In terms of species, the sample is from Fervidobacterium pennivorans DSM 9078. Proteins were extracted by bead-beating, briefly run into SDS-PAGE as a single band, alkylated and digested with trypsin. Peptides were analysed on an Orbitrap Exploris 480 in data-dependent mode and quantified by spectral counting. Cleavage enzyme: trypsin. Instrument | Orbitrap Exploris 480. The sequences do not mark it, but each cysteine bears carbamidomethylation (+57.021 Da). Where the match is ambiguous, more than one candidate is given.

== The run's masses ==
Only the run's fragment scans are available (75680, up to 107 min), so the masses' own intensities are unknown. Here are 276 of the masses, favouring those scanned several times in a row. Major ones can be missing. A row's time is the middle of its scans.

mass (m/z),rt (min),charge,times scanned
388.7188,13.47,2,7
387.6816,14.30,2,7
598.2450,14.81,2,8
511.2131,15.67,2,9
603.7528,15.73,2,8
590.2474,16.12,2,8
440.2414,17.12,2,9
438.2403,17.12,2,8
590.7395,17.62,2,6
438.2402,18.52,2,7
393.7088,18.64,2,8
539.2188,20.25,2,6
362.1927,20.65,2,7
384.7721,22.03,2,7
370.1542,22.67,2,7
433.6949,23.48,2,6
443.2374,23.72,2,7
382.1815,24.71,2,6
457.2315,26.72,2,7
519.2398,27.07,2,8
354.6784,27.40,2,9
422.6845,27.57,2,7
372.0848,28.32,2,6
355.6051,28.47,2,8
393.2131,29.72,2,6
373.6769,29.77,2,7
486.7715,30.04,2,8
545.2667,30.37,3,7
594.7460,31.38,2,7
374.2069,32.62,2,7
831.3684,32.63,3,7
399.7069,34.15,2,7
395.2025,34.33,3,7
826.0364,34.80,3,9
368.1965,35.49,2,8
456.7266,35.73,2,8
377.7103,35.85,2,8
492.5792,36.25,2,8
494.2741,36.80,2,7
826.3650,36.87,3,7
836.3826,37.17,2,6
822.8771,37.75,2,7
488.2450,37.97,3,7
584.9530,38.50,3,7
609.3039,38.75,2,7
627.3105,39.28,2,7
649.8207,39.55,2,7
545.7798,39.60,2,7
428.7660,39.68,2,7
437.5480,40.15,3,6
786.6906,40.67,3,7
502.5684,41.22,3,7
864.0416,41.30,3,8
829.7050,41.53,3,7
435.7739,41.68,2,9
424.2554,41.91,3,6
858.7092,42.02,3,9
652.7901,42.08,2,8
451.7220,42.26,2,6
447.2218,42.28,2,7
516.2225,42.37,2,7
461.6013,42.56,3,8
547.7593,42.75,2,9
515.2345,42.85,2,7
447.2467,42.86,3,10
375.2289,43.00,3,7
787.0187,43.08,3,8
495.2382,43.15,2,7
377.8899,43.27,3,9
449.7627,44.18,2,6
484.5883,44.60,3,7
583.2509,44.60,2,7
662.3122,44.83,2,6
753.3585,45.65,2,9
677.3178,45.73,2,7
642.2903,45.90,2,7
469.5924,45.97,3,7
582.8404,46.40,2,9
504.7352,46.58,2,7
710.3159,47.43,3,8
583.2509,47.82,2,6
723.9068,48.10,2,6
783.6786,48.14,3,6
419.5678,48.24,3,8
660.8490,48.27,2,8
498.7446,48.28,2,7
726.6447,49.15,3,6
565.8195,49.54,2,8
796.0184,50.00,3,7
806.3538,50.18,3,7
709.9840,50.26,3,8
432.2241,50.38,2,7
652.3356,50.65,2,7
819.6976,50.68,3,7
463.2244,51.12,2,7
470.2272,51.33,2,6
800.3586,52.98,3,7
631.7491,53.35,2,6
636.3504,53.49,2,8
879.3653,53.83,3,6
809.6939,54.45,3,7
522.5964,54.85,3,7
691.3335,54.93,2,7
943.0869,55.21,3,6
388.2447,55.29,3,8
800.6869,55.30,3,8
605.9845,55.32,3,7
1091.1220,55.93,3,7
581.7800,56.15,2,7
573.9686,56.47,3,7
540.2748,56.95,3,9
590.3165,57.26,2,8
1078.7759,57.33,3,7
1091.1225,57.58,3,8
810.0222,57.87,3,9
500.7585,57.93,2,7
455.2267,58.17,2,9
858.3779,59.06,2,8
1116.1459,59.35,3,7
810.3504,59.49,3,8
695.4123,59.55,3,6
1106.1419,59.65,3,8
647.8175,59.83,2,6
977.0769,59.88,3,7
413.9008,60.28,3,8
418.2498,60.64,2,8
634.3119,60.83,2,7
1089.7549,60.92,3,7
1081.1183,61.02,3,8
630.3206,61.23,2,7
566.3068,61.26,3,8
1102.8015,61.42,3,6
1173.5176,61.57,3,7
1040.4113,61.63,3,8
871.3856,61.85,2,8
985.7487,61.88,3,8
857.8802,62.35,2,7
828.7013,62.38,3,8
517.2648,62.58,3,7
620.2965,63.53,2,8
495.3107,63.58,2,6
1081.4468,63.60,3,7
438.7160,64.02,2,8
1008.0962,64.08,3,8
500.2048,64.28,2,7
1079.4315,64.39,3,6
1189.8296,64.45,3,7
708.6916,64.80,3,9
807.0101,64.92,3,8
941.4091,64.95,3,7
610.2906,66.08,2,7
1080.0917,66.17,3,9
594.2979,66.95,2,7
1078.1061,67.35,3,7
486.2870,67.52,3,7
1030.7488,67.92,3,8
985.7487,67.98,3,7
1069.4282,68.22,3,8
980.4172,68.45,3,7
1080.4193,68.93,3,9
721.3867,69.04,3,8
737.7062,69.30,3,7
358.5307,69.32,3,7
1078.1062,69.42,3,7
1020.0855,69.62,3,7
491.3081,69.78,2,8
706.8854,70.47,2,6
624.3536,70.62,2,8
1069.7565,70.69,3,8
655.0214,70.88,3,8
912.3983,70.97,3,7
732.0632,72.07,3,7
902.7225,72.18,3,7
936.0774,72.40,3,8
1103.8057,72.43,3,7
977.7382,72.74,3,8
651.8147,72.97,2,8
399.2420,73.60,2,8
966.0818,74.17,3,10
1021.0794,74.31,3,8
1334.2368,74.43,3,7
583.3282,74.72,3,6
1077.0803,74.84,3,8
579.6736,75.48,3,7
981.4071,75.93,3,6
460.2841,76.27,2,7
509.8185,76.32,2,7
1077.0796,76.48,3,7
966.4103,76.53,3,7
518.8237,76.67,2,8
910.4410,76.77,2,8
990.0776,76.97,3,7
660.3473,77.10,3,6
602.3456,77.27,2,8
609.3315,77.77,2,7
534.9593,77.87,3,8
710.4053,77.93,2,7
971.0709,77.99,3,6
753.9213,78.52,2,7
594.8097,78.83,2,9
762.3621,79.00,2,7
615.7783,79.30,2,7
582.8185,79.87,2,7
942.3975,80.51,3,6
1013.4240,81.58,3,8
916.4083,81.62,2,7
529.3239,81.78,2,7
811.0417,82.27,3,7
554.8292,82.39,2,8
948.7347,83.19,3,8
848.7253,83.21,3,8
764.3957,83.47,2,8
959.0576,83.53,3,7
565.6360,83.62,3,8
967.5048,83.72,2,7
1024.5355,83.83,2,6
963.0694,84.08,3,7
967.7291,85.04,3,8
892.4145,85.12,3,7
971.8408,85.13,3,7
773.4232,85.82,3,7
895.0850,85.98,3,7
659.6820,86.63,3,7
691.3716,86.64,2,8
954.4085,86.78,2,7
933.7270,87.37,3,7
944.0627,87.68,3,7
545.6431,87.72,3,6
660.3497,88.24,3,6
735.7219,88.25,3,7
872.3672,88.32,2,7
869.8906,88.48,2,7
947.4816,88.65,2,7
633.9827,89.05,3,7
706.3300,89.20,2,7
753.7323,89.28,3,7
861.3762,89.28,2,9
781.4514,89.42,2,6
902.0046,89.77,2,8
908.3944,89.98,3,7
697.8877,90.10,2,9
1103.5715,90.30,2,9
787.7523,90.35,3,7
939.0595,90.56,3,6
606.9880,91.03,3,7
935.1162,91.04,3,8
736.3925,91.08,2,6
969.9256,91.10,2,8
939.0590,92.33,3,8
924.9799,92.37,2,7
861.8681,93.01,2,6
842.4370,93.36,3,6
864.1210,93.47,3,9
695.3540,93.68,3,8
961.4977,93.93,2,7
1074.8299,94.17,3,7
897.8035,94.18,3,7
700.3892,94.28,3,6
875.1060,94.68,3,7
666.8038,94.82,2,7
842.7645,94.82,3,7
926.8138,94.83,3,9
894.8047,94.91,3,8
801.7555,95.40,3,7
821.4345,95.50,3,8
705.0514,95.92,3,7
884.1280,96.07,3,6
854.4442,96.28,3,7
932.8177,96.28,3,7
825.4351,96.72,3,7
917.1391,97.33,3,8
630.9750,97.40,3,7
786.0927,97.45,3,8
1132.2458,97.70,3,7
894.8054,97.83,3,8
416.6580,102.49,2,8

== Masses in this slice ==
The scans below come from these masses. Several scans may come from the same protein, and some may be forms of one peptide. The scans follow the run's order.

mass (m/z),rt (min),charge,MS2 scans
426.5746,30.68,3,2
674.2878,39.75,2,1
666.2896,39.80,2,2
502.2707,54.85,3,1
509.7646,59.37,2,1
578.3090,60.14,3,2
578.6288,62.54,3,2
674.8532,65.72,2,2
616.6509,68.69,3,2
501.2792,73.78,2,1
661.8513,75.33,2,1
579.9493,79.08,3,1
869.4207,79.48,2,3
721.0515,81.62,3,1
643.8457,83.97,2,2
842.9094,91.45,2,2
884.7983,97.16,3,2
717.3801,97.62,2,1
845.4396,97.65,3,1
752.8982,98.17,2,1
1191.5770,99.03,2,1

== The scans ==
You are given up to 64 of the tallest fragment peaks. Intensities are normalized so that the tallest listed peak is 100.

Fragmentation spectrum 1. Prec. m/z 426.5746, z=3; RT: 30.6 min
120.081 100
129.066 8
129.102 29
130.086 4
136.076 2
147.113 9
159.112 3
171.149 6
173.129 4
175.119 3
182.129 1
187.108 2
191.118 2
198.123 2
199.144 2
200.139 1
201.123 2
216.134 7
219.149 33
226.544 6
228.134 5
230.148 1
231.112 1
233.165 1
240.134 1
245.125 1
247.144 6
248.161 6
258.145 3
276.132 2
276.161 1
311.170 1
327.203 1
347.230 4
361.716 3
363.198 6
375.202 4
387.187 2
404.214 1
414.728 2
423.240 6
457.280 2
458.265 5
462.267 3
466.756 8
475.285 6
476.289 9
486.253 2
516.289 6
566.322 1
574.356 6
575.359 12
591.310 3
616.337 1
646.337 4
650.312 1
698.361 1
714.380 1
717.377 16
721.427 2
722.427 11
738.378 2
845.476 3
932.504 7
Peaks accounted for:
y1 147.113
y3 404.214
y5 646.337
y6 717.377
y7 845.476
y7^2 423.240
y8 932.504
y8^2 466.756
y9^2 516.289
b2 247.144
y1-H2O 129.102
y1-NH3 130.086
y2-H2O 258.145
y3-NH3 387.187
y7-NH3^2 414.728
a2 219.149
internal-VS-CO 159.112
internal-VV-CO 171.149
internal-VS 187.108
internal-SK-H2O 198.123
internal-VV 199.144
internal-KA 200.139
internal-SK 216.134
F immonium 120.081
Possible peptides:
  FVVSKAEIQEK (confidence 99%)
Likely interfering peptide: GAFVQVTK (2+), giving b2 129.066, y2 248.161, b3 276.132, y3 347.230, b4 375.202, y4 475.285, y5 574.356, y6 721.427

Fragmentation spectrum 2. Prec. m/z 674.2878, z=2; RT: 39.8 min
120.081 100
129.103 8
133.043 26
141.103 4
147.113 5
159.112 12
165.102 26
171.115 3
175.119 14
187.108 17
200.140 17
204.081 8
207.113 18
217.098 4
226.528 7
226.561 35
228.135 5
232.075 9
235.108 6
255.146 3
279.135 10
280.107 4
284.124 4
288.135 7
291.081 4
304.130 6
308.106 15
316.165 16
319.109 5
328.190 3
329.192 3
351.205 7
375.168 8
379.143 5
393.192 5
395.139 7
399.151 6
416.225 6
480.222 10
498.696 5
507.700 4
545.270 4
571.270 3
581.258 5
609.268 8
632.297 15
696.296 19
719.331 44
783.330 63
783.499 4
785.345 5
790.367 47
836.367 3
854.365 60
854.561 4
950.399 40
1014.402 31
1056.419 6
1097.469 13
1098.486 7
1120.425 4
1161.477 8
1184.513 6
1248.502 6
Peaks accounted for:
y1 175.119
y3 393.192
y4 480.222
y5 609.268
y6 696.296
y7 783.330
y8 854.365
y9 1014.402
y9^2 507.700
y10 1161.477
y11 1248.502
b2 187.108
y3-CH4SO 329.192
y4-CH4SO 416.225
y5-CH4SO 545.270
y6-CH4SO 632.297
y7-CH4SO 719.331
y8-CH4SO 790.367
y8-H2O 836.367
y9-CH4SO 950.399
y9-H2O^2 498.696
y10-CH4SO 1097.469
b3-H2O 316.165
a2 159.112
internal-CA-CO 204.081
internal-SF-CO 207.113
internal-SF-H2O 217.098
internal-CA 232.075
internal-SF 235.108
internal-FC 308.106
internal-CAS 319.109
internal-FCA 379.143
internal-SFC 395.139
F immonium 120.081
C(cam) immonium 133.043
Possible peptides:
  VSFCASSESAM[Oxidation]R (confidence 99%)

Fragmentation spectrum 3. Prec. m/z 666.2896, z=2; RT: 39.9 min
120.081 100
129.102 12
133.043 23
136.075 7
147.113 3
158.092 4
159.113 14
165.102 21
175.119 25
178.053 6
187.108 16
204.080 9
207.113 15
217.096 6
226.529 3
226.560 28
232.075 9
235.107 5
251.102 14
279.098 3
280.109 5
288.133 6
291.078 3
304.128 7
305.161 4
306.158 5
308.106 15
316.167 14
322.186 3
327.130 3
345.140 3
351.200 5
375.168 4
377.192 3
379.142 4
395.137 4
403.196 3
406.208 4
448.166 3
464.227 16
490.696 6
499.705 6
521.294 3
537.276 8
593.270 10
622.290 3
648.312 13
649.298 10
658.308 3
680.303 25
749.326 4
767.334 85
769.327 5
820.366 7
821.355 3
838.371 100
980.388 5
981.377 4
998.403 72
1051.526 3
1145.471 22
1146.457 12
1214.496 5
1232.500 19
Relative to scan 2, the neutral mass is about 16.00 Da lighter. Recurring here: that scan's b2 and y1. Shifted by that mass: scan 2's y3 to 377.192, y4 to 464.227, y5 to 593.270, y6 to 680.303, y7 to 767.334.
Peaks accounted for:
y1 175.119
y2 306.158
y3 377.192
y4 464.227
y5 593.270
y6 680.303
y7 767.334
y8 838.371
y9 998.403
y9^2 499.705
y10 1145.471
y11 1232.500
b2 187.108
y1-NH3 158.092
y7-H2O 749.326
y7-H2O^2 375.168
y8-H2O 820.366
y9-H2O 980.388
y9-NH3 981.377
y9-H2O^2 490.696
y11-H2O 1214.496
b3-H2O 316.167
a2 159.113
internal-CA-CO 204.080
internal-SF-CO 207.113
internal-SF-H2O 217.096
internal-CA 232.075
internal-SF 235.107
internal-FC-CO 280.109
internal-FC 308.106
internal-FCA 379.142
internal-SFC 395.137
F immonium 120.081
C(cam) immonium 133.043
Possible peptides:
  VSFCASSESAMR (confidence 99%)

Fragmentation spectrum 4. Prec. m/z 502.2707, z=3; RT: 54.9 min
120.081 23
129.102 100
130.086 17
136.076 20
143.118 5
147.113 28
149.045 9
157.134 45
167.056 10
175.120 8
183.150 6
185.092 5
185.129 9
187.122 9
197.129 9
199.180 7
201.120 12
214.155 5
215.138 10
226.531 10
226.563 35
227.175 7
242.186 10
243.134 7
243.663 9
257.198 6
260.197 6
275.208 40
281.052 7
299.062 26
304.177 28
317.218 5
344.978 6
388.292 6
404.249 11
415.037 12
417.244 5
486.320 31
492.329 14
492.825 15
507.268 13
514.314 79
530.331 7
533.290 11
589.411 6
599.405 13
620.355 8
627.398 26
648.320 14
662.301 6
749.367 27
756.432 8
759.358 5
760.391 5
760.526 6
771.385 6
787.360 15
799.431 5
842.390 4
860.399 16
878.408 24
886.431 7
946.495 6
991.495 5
Peaks accounted for:
y1 147.113
y2 260.197
y3 317.218
y4 404.249
y5 533.290
y6 648.320
y7 749.367
y8 878.408
y9 991.495
b2 304.177
b3^2 201.120
b4 514.314
b5 627.398
y1-H2O 129.102
y1-NH3 130.086
y2-H2O 242.186
y8-H2O 860.399
a4 486.320
a5 599.405
F immonium 120.081
Possible peptides:
  RFPIIETDESGIK (confidence 99%)

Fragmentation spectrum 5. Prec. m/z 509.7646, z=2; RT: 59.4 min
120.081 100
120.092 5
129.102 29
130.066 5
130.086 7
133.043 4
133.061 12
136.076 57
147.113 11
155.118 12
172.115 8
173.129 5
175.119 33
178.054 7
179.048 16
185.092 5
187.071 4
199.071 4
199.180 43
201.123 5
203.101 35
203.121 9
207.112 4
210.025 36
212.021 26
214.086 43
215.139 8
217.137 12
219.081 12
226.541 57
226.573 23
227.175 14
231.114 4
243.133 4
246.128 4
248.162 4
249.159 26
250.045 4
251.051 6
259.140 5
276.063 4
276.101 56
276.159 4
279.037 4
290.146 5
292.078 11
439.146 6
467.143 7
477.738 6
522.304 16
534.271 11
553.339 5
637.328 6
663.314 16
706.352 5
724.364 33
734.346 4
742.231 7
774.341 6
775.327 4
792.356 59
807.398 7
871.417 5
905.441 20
Peaks accounted for:
y1 175.119
y2 290.146
y4 534.271
y5 663.314
y6 792.356
y7 905.441
b2 227.175
y6-H2O 774.341
y6-NH3 775.327
a2 199.180
Possible peptides:
  ILEEMLDR (confidence 99%)

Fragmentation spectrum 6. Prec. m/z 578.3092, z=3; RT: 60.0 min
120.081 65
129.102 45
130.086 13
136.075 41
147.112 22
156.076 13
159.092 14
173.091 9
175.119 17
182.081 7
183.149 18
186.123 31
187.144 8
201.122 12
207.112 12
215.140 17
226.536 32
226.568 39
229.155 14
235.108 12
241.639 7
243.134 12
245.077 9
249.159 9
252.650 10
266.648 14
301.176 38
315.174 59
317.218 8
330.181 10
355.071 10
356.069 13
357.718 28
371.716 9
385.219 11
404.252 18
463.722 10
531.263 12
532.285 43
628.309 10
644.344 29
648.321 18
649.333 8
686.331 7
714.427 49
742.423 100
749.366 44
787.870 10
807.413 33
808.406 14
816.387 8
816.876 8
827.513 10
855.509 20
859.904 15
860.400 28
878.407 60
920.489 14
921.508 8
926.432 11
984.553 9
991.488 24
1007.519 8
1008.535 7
Relative to scan 4, this peptide measures about 228.12 Da heavier. Recurring here: that scan's y1, y3, y4, y6, y7, y8 and y9. Shifted by that mass, divided by the ion's charge: scan 4's b2 to 532.285 (b4 here), b3^2 to 315.174 (b5^2 here), b4 to 742.423 (b6 here), b5 to 855.509 (b7 here).
Peaks accounted for:
y1 147.112
y3 317.218
y4 404.252
y6 648.321
y7 749.366
y8 878.407
y9 991.488
b3 385.219
b4 532.285
b4^2 266.648
b5^2 315.174
b6 742.423
b6^2 371.716
b7 855.509
b8 984.553
y1-H2O 129.102
y1-NH3 130.086
y8-H2O 860.400
a2 201.122
a6 714.427
a7 827.513
internal-IE-CO 215.140
internal-IE 243.134
internal-DE 245.077
F immonium 120.081
Possible peptides:
  VERFPIIETDESGIK (confidence 99%)

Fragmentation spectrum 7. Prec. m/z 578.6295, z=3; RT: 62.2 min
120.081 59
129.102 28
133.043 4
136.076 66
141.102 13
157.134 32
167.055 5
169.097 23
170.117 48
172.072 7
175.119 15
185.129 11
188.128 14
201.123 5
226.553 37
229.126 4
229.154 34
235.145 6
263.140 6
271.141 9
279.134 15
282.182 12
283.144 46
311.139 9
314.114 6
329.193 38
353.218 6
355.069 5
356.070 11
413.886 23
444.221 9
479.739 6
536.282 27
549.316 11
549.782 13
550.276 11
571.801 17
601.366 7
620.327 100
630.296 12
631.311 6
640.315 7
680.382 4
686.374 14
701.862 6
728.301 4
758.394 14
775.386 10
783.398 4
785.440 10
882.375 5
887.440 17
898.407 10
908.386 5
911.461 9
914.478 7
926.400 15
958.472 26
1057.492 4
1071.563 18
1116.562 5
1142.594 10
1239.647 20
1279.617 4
Peaks accounted for:
y1 175.119
y5 549.316
y6 686.374
y7 785.440
y8 914.478
y9 1116.562
y10 1279.617
y10^2 640.315
y13^2 775.386
b2 185.129
y9-H2O^2 549.782
y9-NH3^2 550.276
y10-H2O^2 631.311
a2 157.134
internal-NGV 271.141
F immonium 120.081
Y immonium 136.076
Possible peptides:
  ALNGVYW[Oxidation]EVHGGFLR (confidence 75%)
  another sequence or form (confidence 25%)

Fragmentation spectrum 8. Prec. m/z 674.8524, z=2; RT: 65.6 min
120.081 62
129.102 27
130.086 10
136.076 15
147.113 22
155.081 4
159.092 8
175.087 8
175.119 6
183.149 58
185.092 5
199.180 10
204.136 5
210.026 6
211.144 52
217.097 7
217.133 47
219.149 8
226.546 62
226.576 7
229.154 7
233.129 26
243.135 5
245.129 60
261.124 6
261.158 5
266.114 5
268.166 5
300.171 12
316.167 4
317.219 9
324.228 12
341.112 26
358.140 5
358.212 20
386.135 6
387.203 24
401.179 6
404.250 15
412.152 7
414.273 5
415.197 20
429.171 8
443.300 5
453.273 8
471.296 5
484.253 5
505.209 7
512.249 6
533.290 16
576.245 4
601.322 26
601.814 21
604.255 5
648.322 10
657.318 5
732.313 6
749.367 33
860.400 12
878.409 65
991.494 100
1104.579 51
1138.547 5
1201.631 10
Relative to scan 4, this peptide measures about 156.10 Da lighter. Recurring here: scan 4's y1, y3, y4, y5, y6, y7, y8 and y9. Shifted by that mass: that scan's b4 to 358.212 (b3 here), b5 to 471.296 (b4 here).
Peaks accounted for:
y1 147.113
y3 317.219
y4 404.250
y5 533.290
y6 648.322
y7 749.367
y8 878.409
y9 991.494
y10 1104.579
y11 1201.631
y11^2 601.322
b2 245.129
b3 358.212
b4 471.296
y1-H2O 129.102
y1-NH3 130.086
y8-H2O 860.400
a2 217.133
a4 443.300
internal-PI-CO 183.149
internal-PI 211.144
internal-IE 243.135
internal-PII 324.228
internal-PIIE 453.273
F immonium 120.081
Possible peptides:
  FPIIETDESGIK (confidence 99%)

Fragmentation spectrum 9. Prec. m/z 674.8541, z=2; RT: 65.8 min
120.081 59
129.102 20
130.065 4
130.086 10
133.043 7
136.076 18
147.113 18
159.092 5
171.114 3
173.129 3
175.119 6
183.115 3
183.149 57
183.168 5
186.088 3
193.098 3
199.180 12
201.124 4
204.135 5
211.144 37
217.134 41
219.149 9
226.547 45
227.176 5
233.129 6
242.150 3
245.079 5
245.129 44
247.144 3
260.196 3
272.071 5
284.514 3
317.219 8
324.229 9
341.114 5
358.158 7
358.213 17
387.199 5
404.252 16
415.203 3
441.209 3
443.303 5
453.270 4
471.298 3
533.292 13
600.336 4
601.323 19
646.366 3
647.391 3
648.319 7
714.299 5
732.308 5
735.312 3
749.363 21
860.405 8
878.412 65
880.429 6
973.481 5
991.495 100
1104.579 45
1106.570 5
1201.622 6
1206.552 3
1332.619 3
Same precursor as scan 8 and at about the same time. The peaks in common include scan 8's y5, y6, y7, y8, y9, y10, y11 and y11^2.
Peaks accounted for:
y1 147.113
y2 260.196
y3 317.219
y4 404.252
y5 533.292
y6 648.319
y7 749.363
y8 878.412
y9 991.495
y10 1104.579
y11 1201.622
y11^2 601.323
b2 245.129
b3 358.213
b4 471.298
b5 600.336
y1-H2O 129.102
y1-NH3 130.086
y8-H2O 860.405
y9-H2O 973.481
a2 217.134
a4 443.303
internal-GI 171.114
internal-PI-CO 183.149
internal-II-CO 199.180
internal-PI 211.144
internal-II 227.176
internal-DE 245.079
internal-PII 324.229
internal-PIIE 453.270
F immonium 120.081
Possible peptides:
  FPIIETDESGIK (confidence 99%)

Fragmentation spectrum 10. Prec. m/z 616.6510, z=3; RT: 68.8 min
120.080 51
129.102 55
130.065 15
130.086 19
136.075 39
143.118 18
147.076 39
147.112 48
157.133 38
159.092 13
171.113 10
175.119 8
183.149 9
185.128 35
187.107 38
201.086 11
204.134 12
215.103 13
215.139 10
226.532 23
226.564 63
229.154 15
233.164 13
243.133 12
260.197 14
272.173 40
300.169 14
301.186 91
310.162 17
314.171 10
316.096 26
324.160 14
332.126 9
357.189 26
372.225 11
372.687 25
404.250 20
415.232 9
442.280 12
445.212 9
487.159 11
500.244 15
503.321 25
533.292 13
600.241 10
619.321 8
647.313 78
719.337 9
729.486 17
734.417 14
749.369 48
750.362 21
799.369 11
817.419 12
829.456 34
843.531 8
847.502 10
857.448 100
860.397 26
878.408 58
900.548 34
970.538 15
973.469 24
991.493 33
Relative to scan 6, the neutral mass is about 115.03 Da heavier. The peaks in common include that scan's y1, y4, y7, y8 and y9. Shifted by that mass, divided by the ion's charge: that scan's b3 to 500.244 (b4 here), b4 to 647.313 (b5 here), b4^2 to 324.160 (b5^2 here), b5^2 to 372.687 (b6^2 here), b6 to 857.448 (b7 here).
Peaks accounted for:
y1 147.112
y2 260.197
y4 404.250
y5 533.292
y7 749.369
y8 878.408
y9 991.493
y14^2 817.419
b2 215.103
b4 500.244
b5 647.313
b5^2 324.160
b6^2 372.687
b7 857.448
b8 970.538
y1-H2O 129.102
y1-NH3 130.086
y8-H2O 860.397
a2 187.107
a5 619.321
a7 829.456
internal-GI-CO 143.118
internal-GI 171.113
internal-IE-CO 215.139
internal-IE 243.133
F immonium 120.080
Possible peptides:
  DVERFPIIETDESGIK (confidence 99%)

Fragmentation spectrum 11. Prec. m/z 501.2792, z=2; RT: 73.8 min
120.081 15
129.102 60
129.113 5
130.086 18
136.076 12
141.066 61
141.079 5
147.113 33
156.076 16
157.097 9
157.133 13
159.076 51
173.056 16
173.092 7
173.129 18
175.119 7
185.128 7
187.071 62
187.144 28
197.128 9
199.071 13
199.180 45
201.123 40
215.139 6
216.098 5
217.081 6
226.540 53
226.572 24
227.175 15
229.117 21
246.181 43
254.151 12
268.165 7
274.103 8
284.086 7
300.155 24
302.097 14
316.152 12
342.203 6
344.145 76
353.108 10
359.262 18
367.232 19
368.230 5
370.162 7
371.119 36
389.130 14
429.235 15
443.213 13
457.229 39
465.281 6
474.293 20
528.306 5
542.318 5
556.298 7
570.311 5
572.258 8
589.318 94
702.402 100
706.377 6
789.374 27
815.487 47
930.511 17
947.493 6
Peaks accounted for:
y1 147.113
y2 246.181
y3 359.262
y4 474.293
y5 589.318
y6 702.402
y7 815.487
y8 930.511
b2 187.071
b3 300.155
y1-H2O 129.102
y1-NH3 130.086
a2 159.076
internal-DLI 342.203
internal-IDD 344.145
internal-DDIV 443.213
internal-DLID 457.229
Possible peptides:
  ADLIDDIVK (confidence 99%)

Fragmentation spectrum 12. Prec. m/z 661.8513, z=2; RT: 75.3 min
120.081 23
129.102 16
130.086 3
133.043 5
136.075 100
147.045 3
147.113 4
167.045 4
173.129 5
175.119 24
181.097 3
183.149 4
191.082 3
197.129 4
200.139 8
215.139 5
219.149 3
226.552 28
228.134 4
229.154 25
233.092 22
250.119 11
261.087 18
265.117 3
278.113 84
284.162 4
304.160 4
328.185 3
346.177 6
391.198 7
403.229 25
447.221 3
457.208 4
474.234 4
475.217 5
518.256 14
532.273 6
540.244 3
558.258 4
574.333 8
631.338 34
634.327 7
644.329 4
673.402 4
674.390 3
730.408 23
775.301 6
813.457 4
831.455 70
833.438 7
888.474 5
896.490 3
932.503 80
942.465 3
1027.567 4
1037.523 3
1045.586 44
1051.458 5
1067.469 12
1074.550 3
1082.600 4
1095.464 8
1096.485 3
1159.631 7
Peaks accounted for:
y1 175.119
y2 304.160
y3 403.229
y4 518.256
y5 631.338
y6 730.408
y7 831.455
y8 932.503
y9 1045.586
y10 1159.631
b2 278.113
b3 391.198
y9-H2O 1027.567
b2-NH3 261.087
b4-H2O 474.234
b4-NH3 475.217
a2 250.119
internal-LT-H2O 197.129
internal-NL-CO 200.139
internal-LT 215.139
internal-NL 228.134
internal-VLD 328.185
Y immonium 136.075
Possible peptides:
  YNLTTVLDVER (confidence 99%)

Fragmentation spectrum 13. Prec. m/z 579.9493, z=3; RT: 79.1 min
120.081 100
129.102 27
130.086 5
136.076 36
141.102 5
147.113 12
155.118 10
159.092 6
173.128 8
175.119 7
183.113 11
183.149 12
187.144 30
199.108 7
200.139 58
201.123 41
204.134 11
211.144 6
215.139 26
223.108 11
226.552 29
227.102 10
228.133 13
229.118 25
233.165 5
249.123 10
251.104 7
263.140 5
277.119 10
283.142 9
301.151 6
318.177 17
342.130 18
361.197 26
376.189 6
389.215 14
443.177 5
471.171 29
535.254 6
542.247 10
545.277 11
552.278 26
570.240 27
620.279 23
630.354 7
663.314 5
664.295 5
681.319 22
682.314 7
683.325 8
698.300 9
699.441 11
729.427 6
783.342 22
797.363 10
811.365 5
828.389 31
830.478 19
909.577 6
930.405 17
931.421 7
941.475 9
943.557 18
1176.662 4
Peaks accounted for:
y1 147.113
y2 204.134
y3 318.177
y4 389.215
y5 552.278
y6 681.319
y7 828.389
y8 941.475
b2 228.133
b6 698.300
b7 797.363
y1-H2O 129.102
y1-NH3 130.086
y3-NH3 301.151
y5-NH3 535.254
y6-H2O 663.314
y6-NH3 664.295
y7-NH3 811.365
a2 200.139
internal-PED 342.130
internal-PEDE 471.171
internal-PEDEV 570.240
internal-PEDEVI 683.325
F immonium 120.081
Y immonium 136.076
Possible peptides:
  NLPEDEVIFEYANGK (confidence 99%)
Likely interfering peptide: DLFYSGDWR (2+), giving y1 175.119, b2 229.118, y2 361.197, b3 376.189, y5 620.279, y6 783.342, y7 930.405

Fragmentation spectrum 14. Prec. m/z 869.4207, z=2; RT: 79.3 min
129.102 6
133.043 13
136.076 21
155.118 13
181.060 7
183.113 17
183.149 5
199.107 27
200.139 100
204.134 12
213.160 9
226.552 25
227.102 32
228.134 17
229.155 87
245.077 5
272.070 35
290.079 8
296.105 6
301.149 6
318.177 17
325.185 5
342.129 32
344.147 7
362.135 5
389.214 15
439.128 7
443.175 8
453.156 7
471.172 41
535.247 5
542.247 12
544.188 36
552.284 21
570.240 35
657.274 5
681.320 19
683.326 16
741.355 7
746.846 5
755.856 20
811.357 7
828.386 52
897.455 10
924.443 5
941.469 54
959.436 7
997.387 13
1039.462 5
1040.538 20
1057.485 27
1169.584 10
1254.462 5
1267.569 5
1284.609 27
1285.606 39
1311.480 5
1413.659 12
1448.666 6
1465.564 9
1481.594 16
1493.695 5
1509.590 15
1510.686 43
The same neutral mass as scan 13, at another charge and at about the same time. Recurring here: scan 13's b2, y2, y3, y4, y6, y7 and y8.
Peaks accounted for:
y2 204.134
y3 318.177
y4 389.214
y6 681.320
y7 828.386
y8 941.469
y9 1040.538
y10 1169.584
y11 1284.609
y12 1413.659
y13^2 755.856
b2 228.134
b3 325.185
y1-H2O 129.102
y3-NH3 301.149
y5-NH3 535.247
y7-NH3 811.357
y8-NH3 924.443
y13-H2O^2 746.846
a2 200.139
internal-PE-CO 199.107
internal-VI 213.160
internal-PE 227.102
internal-ED 245.077
internal-PED 342.129
internal-DEV 344.147
internal-PEDE 471.172
internal-PEDEV 570.240
internal-PEDEVI 683.326
Y immonium 136.076
y11 13C 1285.606
Possible peptides:
  NLPEDEVIFEYANGK (confidence 99%)

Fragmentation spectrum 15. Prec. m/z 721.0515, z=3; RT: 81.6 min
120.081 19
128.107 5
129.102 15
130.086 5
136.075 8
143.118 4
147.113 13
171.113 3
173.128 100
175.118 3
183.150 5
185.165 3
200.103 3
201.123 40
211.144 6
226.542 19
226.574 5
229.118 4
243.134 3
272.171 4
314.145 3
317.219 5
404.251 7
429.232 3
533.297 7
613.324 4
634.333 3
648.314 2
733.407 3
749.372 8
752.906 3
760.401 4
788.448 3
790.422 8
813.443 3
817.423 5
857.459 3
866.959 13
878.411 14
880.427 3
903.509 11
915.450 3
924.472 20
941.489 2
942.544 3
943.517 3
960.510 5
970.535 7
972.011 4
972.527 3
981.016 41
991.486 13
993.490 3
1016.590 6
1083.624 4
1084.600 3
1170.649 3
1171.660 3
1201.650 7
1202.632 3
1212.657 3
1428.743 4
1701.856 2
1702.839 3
Relative to scan 10, the neutral mass is about 313.20 Da heavier. Recurring here: scan 10's y1, y4, y5, y7, y8, y9 and y14^2. Moved by the same mass: that scan's b4 to 813.443 (b7 here), b5 to 960.510 (b8 here), b7 to 1170.649 (b10 here).
Peaks accounted for:
y1 147.113
y3 317.219
y4 404.251
y5 533.297
y6 648.314
y7 749.372
y8 878.411
y9 991.486
y11 1201.650
y13^2 752.906
y14^2 817.423
y15^2 866.959
y16^2 924.472
y17^2 981.016
b2 201.123
b4 429.232
b7 813.443
b8 960.510
b10 1170.649
y1-H2O 129.102
y1-NH3 130.086
y16-H2O^2 915.450
y17-H2O^2 972.011
a2 173.128
internal-GI-CO 143.118
internal-GI 171.113
internal-PI-CO 183.150
internal-PI 211.144
internal-LD 229.118
internal-IE 243.134
F immonium 120.081
b10 13C 1171.660
Possible peptides:
  TVLDVERFPIIETDESGIK (confidence 99%)

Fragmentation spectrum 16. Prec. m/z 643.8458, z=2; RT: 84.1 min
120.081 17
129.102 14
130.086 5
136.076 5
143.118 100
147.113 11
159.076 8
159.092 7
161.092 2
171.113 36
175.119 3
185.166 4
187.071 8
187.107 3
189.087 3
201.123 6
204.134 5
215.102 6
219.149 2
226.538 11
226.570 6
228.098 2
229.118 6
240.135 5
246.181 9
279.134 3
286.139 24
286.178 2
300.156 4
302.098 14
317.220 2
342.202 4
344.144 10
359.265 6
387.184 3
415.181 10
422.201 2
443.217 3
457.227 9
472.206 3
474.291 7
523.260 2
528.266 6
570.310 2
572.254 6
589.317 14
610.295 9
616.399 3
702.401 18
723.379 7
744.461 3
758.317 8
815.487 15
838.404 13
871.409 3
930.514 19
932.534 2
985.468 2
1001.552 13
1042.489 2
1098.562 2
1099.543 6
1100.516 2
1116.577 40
Compared with scan 11, the neutral mass is about 285.13 Da heavier. The peaks in common include scan 11's y1, y2, y3, y4, y5, y6, y7 and y8. Shifted by that mass: scan 11's b2 to 472.206 (b5 here).
Peaks accounted for:
y1 147.113
y2 246.181
y3 359.265
y4 474.291
y5 589.317
y6 702.401
y7 815.487
y8 930.514
y9 1001.552
y10 1116.577
b2 171.113
b3 286.139
b5 472.206
y1-H2O 129.102
y1-NH3 130.086
y10-H2O 1098.562
y10-NH3 1099.543
a2 143.118
internal-DA-CO 159.076
internal-DA 187.071
internal-VD-CO 187.107
internal-DL-CO 201.123
internal-VD 215.102
internal-DL 229.118
internal-ADL 300.156
internal-DAD 302.098
internal-DLI 342.202
internal-IDD 344.144
internal-DADL 415.181
internal-DLID 457.227
Possible peptides:
  AVDADLIDDIVK (confidence 99%)

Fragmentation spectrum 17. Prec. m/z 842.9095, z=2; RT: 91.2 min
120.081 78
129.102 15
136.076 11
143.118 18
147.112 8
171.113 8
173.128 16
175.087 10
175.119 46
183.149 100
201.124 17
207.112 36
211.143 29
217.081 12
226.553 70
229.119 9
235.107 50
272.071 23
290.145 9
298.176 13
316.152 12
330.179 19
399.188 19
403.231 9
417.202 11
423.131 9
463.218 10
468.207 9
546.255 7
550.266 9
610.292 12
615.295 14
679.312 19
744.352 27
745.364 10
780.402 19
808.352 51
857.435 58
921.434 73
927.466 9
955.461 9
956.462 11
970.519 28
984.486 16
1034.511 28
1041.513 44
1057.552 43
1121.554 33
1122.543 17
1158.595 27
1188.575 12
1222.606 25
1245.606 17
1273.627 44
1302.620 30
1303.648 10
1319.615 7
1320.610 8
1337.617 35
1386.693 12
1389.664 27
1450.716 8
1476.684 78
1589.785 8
Peaks accounted for:
y1 175.119
y2 290.145
y3 403.231
y4 550.266
y5 679.312
y6 808.352
y7 921.434
y8 1034.511
y9 1121.554
y10 1222.606
y11 1337.617
y12 1450.716
b2 235.107
b4 463.218
y6-CH4SO 744.352
y7-CH4SO 857.435
y8-CH4SO 970.519
y9-CH4SO 1057.552
y10-CH4SO 1158.595
y11-CH4SO 1273.627
y11-H2O 1319.615
y11-NH3 1320.610
b3-H2O 330.179
b5-H2O 546.255
a2 207.112
internal-SID 316.152
internal-SIDT 417.202
F immonium 120.081
Possible peptides:
  FSIDTSILEEM[Oxidation]LDR (confidence 99%)

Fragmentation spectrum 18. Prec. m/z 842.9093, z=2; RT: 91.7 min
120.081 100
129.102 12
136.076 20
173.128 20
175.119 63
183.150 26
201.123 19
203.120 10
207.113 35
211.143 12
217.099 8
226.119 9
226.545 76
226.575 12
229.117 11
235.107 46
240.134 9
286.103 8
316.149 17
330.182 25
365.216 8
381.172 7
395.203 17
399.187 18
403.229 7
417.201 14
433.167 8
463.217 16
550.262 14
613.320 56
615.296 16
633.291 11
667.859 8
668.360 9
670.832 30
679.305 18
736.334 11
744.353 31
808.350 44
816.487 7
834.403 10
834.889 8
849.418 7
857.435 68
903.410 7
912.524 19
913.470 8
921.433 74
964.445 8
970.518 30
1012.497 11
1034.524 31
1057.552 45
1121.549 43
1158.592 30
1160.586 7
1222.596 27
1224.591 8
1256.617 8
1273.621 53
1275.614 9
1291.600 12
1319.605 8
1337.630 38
The same precursor as scan 17. The peaks in common include scan 17's y4, y5, y6, y7, y8, y9, y10 and y11.
Peaks accounted for:
y1 175.119
y3 403.229
y4 550.262
y5 679.305
y6 808.350
y7 921.433
y8 1034.524
y9 1121.549
y10 1222.596
y11 1337.630
b2 235.107
b4 463.217
y6-CH4SO 744.353
y7-CH4SO 857.435
y8-CH4SO 970.518
y9-CH4SO 1057.552
y10-CH4SO 1158.592
y11-CH4SO 1273.621
y11-H2O 1319.605
b2-H2O 217.099
b3-H2O 330.182
b6-H2O 633.291
a2 207.113
internal-SI-CO 173.128
internal-SI 201.123
internal-ID 229.117
internal-SID 316.149
F immonium 120.081
Possible peptides:
  FSIDTSILEEM[Oxidation]LDR (confidence 99%)

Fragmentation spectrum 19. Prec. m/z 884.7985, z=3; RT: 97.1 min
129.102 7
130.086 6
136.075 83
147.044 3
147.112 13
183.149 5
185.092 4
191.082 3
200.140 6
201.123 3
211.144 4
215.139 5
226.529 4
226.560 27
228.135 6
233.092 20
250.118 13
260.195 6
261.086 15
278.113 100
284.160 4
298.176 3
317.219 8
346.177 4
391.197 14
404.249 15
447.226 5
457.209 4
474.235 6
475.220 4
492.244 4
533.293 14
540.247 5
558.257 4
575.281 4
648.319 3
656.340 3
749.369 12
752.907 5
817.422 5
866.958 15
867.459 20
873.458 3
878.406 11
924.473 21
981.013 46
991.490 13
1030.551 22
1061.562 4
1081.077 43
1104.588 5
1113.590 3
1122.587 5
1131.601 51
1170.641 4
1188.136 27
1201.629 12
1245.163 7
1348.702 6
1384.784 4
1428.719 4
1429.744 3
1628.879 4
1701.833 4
Against scan 15, this peptide measures about 491.24 Da heavier. Recurring here: that scan's y8, y9, y11, y13^2, y14^2, y15^2, y16^2 and y17^2.
Peaks accounted for:
y1 147.112
y2 260.195
y3 317.219
y4 404.249
y5 533.293
y6 648.319
y7 749.369
y8 878.406
y9 991.490
y10 1104.588
y11 1201.629
y12 1348.702
y13^2 752.907
y14^2 817.422
y15^2 866.958
y16^2 924.473
y17^2 981.013
y18^2 1030.551
y19^2 1081.077
y20^2 1131.601
y21^2 1188.136
y22^2 1245.163
b2 278.113
b3 391.197
b4 492.244
y1-H2O 129.102
y1-NH3 130.086
y20-H2O^2 1122.587
b2-NH3 261.086
b4-H2O 474.235
b4-NH3 475.220
b5-H2O 575.281
a2 250.118
internal-PI-CO 183.149
internal-NL-CO 200.140
internal-TV 201.123
internal-PI 211.144
internal-LT 215.139
internal-NL 228.135
Y immonium 136.075
y15^2 13C 867.459
Possible peptides:
  YNLTTVLDVERFPIIETDESGIK (confidence 99%)

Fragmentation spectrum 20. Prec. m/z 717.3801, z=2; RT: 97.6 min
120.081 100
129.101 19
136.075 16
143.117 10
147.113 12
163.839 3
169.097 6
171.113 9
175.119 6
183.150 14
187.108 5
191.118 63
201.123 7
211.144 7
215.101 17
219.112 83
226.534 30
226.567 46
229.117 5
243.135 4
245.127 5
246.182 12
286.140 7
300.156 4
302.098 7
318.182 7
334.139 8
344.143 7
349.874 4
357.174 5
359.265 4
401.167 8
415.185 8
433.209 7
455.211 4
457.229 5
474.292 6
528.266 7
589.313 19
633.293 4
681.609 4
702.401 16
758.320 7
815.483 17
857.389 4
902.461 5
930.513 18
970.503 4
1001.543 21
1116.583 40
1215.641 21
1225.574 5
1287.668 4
Against scan 16, this peptide measures about 147.07 Da heavier. Shared peaks include scan 16's y3, y4, y5, y6, y7, y8, y9 and y10. Shifted by that mass: scan 16's b2 to 318.182 (b3 here), b3 to 433.209 (b4 here).
Peaks accounted for:
y1 147.113
y2 246.182
y3 359.265
y4 474.292
y5 589.313
y6 702.401
y7 815.483
y8 930.513
y9 1001.543
y10 1116.583
y11 1215.641
b2 219.112
b3 318.182
b4 433.209
b12 1287.668
y1-H2O 129.101
a2 191.118
internal-AV-CO 143.117
internal-AV 171.113
internal-VD-CO 187.108
internal-DL-CO 201.123
internal-VD 215.101
internal-DL 229.117
internal-AVD 286.140
internal-ADL 300.156
internal-DAD 302.098
internal-IDD 344.143
internal-AVDA 357.174
internal-VDAD 401.167
internal-DADL 415.185
internal-DLID 457.229
F immonium 120.081
Possible peptides:
  FAVDADLIDDIVK (confidence 99%)

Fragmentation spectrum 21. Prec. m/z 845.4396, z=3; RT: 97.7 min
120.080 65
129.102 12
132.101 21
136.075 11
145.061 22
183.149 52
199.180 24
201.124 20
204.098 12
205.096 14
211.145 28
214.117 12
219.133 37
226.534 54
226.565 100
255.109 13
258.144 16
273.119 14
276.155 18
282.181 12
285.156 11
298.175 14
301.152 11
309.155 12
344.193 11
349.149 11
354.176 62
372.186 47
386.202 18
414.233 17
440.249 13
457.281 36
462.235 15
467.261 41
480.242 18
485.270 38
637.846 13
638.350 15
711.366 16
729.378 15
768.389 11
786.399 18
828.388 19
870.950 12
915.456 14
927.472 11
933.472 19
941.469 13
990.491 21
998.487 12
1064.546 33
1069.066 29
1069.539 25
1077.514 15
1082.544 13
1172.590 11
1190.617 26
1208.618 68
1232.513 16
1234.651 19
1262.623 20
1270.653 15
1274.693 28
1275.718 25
Peaks accounted for:
y7 828.388
y8 941.469
y16^2 933.472
y1-H2O 129.102
y3-NH3 301.152
y4-NH3 372.186
y8-H2O^2 462.235
b18-H2O^2 1064.546
a2 199.180
F immonium 120.080
Y immonium 136.075
Possible peptides:
  LIDDIVKNLPEDEVIFEYANGK (confidence 60%)
  another sequence or form (confidence 40%)

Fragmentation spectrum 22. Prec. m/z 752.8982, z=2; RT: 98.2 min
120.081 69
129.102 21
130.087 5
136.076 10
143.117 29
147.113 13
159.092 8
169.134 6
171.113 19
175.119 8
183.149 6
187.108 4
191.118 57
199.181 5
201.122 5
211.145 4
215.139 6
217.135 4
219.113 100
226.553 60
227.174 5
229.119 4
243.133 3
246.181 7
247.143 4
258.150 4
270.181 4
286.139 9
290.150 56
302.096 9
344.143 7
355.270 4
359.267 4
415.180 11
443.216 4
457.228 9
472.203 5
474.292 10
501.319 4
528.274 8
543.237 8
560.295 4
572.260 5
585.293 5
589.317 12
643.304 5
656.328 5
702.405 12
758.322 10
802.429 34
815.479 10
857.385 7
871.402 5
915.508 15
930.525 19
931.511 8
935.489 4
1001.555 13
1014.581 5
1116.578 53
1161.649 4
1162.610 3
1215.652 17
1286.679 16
Relative to scan 20, this peptide measures about 71.04 Da heavier. Shared peaks include that scan's y4, y5, y6, y7, y8, y9, y10 and y11. Moved by the same mass: that scan's b2 to 290.150 (b3 here).
Peaks accounted for:
y1 147.113
y2 246.181
y3 359.267
y4 474.292
y5 589.317
y6 702.405
y7 815.479
y8 930.525
y9 1001.555
y10 1116.578
y11 1215.652
y12 1286.679
b2 219.113
b3 290.150
y1-H2O 129.102
y1-NH3 130.087
a2 191.118
internal-AV-CO 143.117
internal-AV 171.113
internal-LI-CO 199.181
internal-DL-CO 201.122
internal-LI 227.174
internal-DL 229.119
internal-AVD 286.139
internal-DAD 302.096
internal-IDD 344.143
internal-DADL 415.180
internal-DDIV 443.216
internal-DLID 457.228
F immonium 120.081
Possible peptides:
  AFAVDADLIDDIVK (confidence 99%)

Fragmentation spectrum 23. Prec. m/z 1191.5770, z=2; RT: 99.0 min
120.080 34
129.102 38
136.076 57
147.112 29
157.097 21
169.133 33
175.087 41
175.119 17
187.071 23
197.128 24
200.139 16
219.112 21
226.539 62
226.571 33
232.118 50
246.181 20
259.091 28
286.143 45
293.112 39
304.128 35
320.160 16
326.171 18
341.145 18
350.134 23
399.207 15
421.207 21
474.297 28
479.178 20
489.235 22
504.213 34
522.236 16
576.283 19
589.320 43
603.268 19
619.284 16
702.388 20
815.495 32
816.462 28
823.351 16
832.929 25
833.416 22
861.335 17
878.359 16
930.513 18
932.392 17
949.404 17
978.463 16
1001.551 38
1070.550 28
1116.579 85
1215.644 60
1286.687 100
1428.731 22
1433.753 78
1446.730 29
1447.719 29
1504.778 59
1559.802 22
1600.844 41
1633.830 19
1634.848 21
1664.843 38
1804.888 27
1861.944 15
Relative to scan 22, this peptide measures about 877.36 Da heavier. The peaks in common include scan 22's y4, y5, y7, y8, y9, y10, y11 and y12.
Peaks accounted for:
y1 147.112
y2 246.181
y4 474.297
y5 589.320
y7 815.495
y8 930.513
y9 1001.551
y10 1116.579
y11 1215.644
y12 1286.687
y13 1433.753
y14 1504.778
y15 1633.830
y17 1804.888
b2 157.097
b3 286.143
b8 878.359
b8-NH3 861.335
a2 129.102
internal-GE 187.071
internal-AF 219.112
internal-EY 293.112
internal-GEY 350.134
internal-GEYE 479.178
F immonium 120.080
Y immonium 136.076
Possible peptides:
  VGEYEGNEAFAVDADLIDDIVK (confidence 99%)

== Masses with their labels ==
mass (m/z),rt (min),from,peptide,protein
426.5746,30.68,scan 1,FVVSKAEIQEK,Beta sliding clamp (H9UDS4)
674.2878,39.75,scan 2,VSFCASSESAM[Oxidation]R,Beta sliding clamp (H9UDS4)
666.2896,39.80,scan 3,VSFCASSESAMR,Beta sliding clamp (H9UDS4)
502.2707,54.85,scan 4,RFPIIETDESGIK,Beta sliding clamp (H9UDS4)
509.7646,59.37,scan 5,ILEEMLDR,Beta sliding clamp (H9UDS4)
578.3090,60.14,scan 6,VERFPIIETDESGIK,Beta sliding clamp (H9UDS4)
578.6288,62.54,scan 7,ALNGVYW[Oxidation]EVHGGFLR (uncertain),"Beta sliding clamp (H9UDS4), if the peptide is right"
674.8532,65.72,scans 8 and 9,FPIIETDESGIK,Beta sliding clamp (H9UDS4)
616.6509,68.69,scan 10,DVERFPIIETDESGIK,Beta sliding clamp (H9UDS4)
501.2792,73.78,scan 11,ADLIDDIVK,Beta sliding clamp (H9UDS4)
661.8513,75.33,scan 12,YNLTTVLDVER,Beta sliding clamp (H9UDS4)
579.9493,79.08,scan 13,NLPEDEVIFEYANGK,Beta sliding clamp (H9UDS4)
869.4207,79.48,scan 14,NLPEDEVIFEYANGK,Beta sliding clamp (H9UDS4)
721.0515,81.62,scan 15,TVLDVERFPIIETDESGIK,Beta sliding clamp (H9UDS4)
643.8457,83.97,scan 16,AVDADLIDDIVK,Beta sliding clamp (H9UDS4)
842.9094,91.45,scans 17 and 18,FSIDTSILEEM[Oxidation]LDR,Beta sliding clamp (H9UDS4)
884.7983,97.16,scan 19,YNLTTVLDVERFPIIETDESGIK,Beta sliding clamp (H9UDS4)
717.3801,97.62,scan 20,FAVDADLIDDIVK,Beta sliding clamp (H9UDS4)
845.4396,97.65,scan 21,LIDDIVKNLPEDEVIFEYANGK (uncertain),"Beta sliding clamp (H9UDS4), if the peptide is right"
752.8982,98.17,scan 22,AFAVDADLIDDIVK,Beta sliding clamp (H9UDS4)
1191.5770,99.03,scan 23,VGEYEGNEAFAVDADLIDDIVK,Beta sliding clamp (H9UDS4)

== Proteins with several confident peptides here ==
- Scans 1, 2, 3, 4, 5, 6, 8, 9, 10, 11, 12, 13, 14, 15, 16, 17, 18, 19, 20, 22 and 23: 17 peptides of Beta sliding clamp (Ferpe_1608, H9UDS4). These scans cover residues 4-14, 60-96 and 106-154 of its 367 residues. Scans 7 and 21 may belong here too.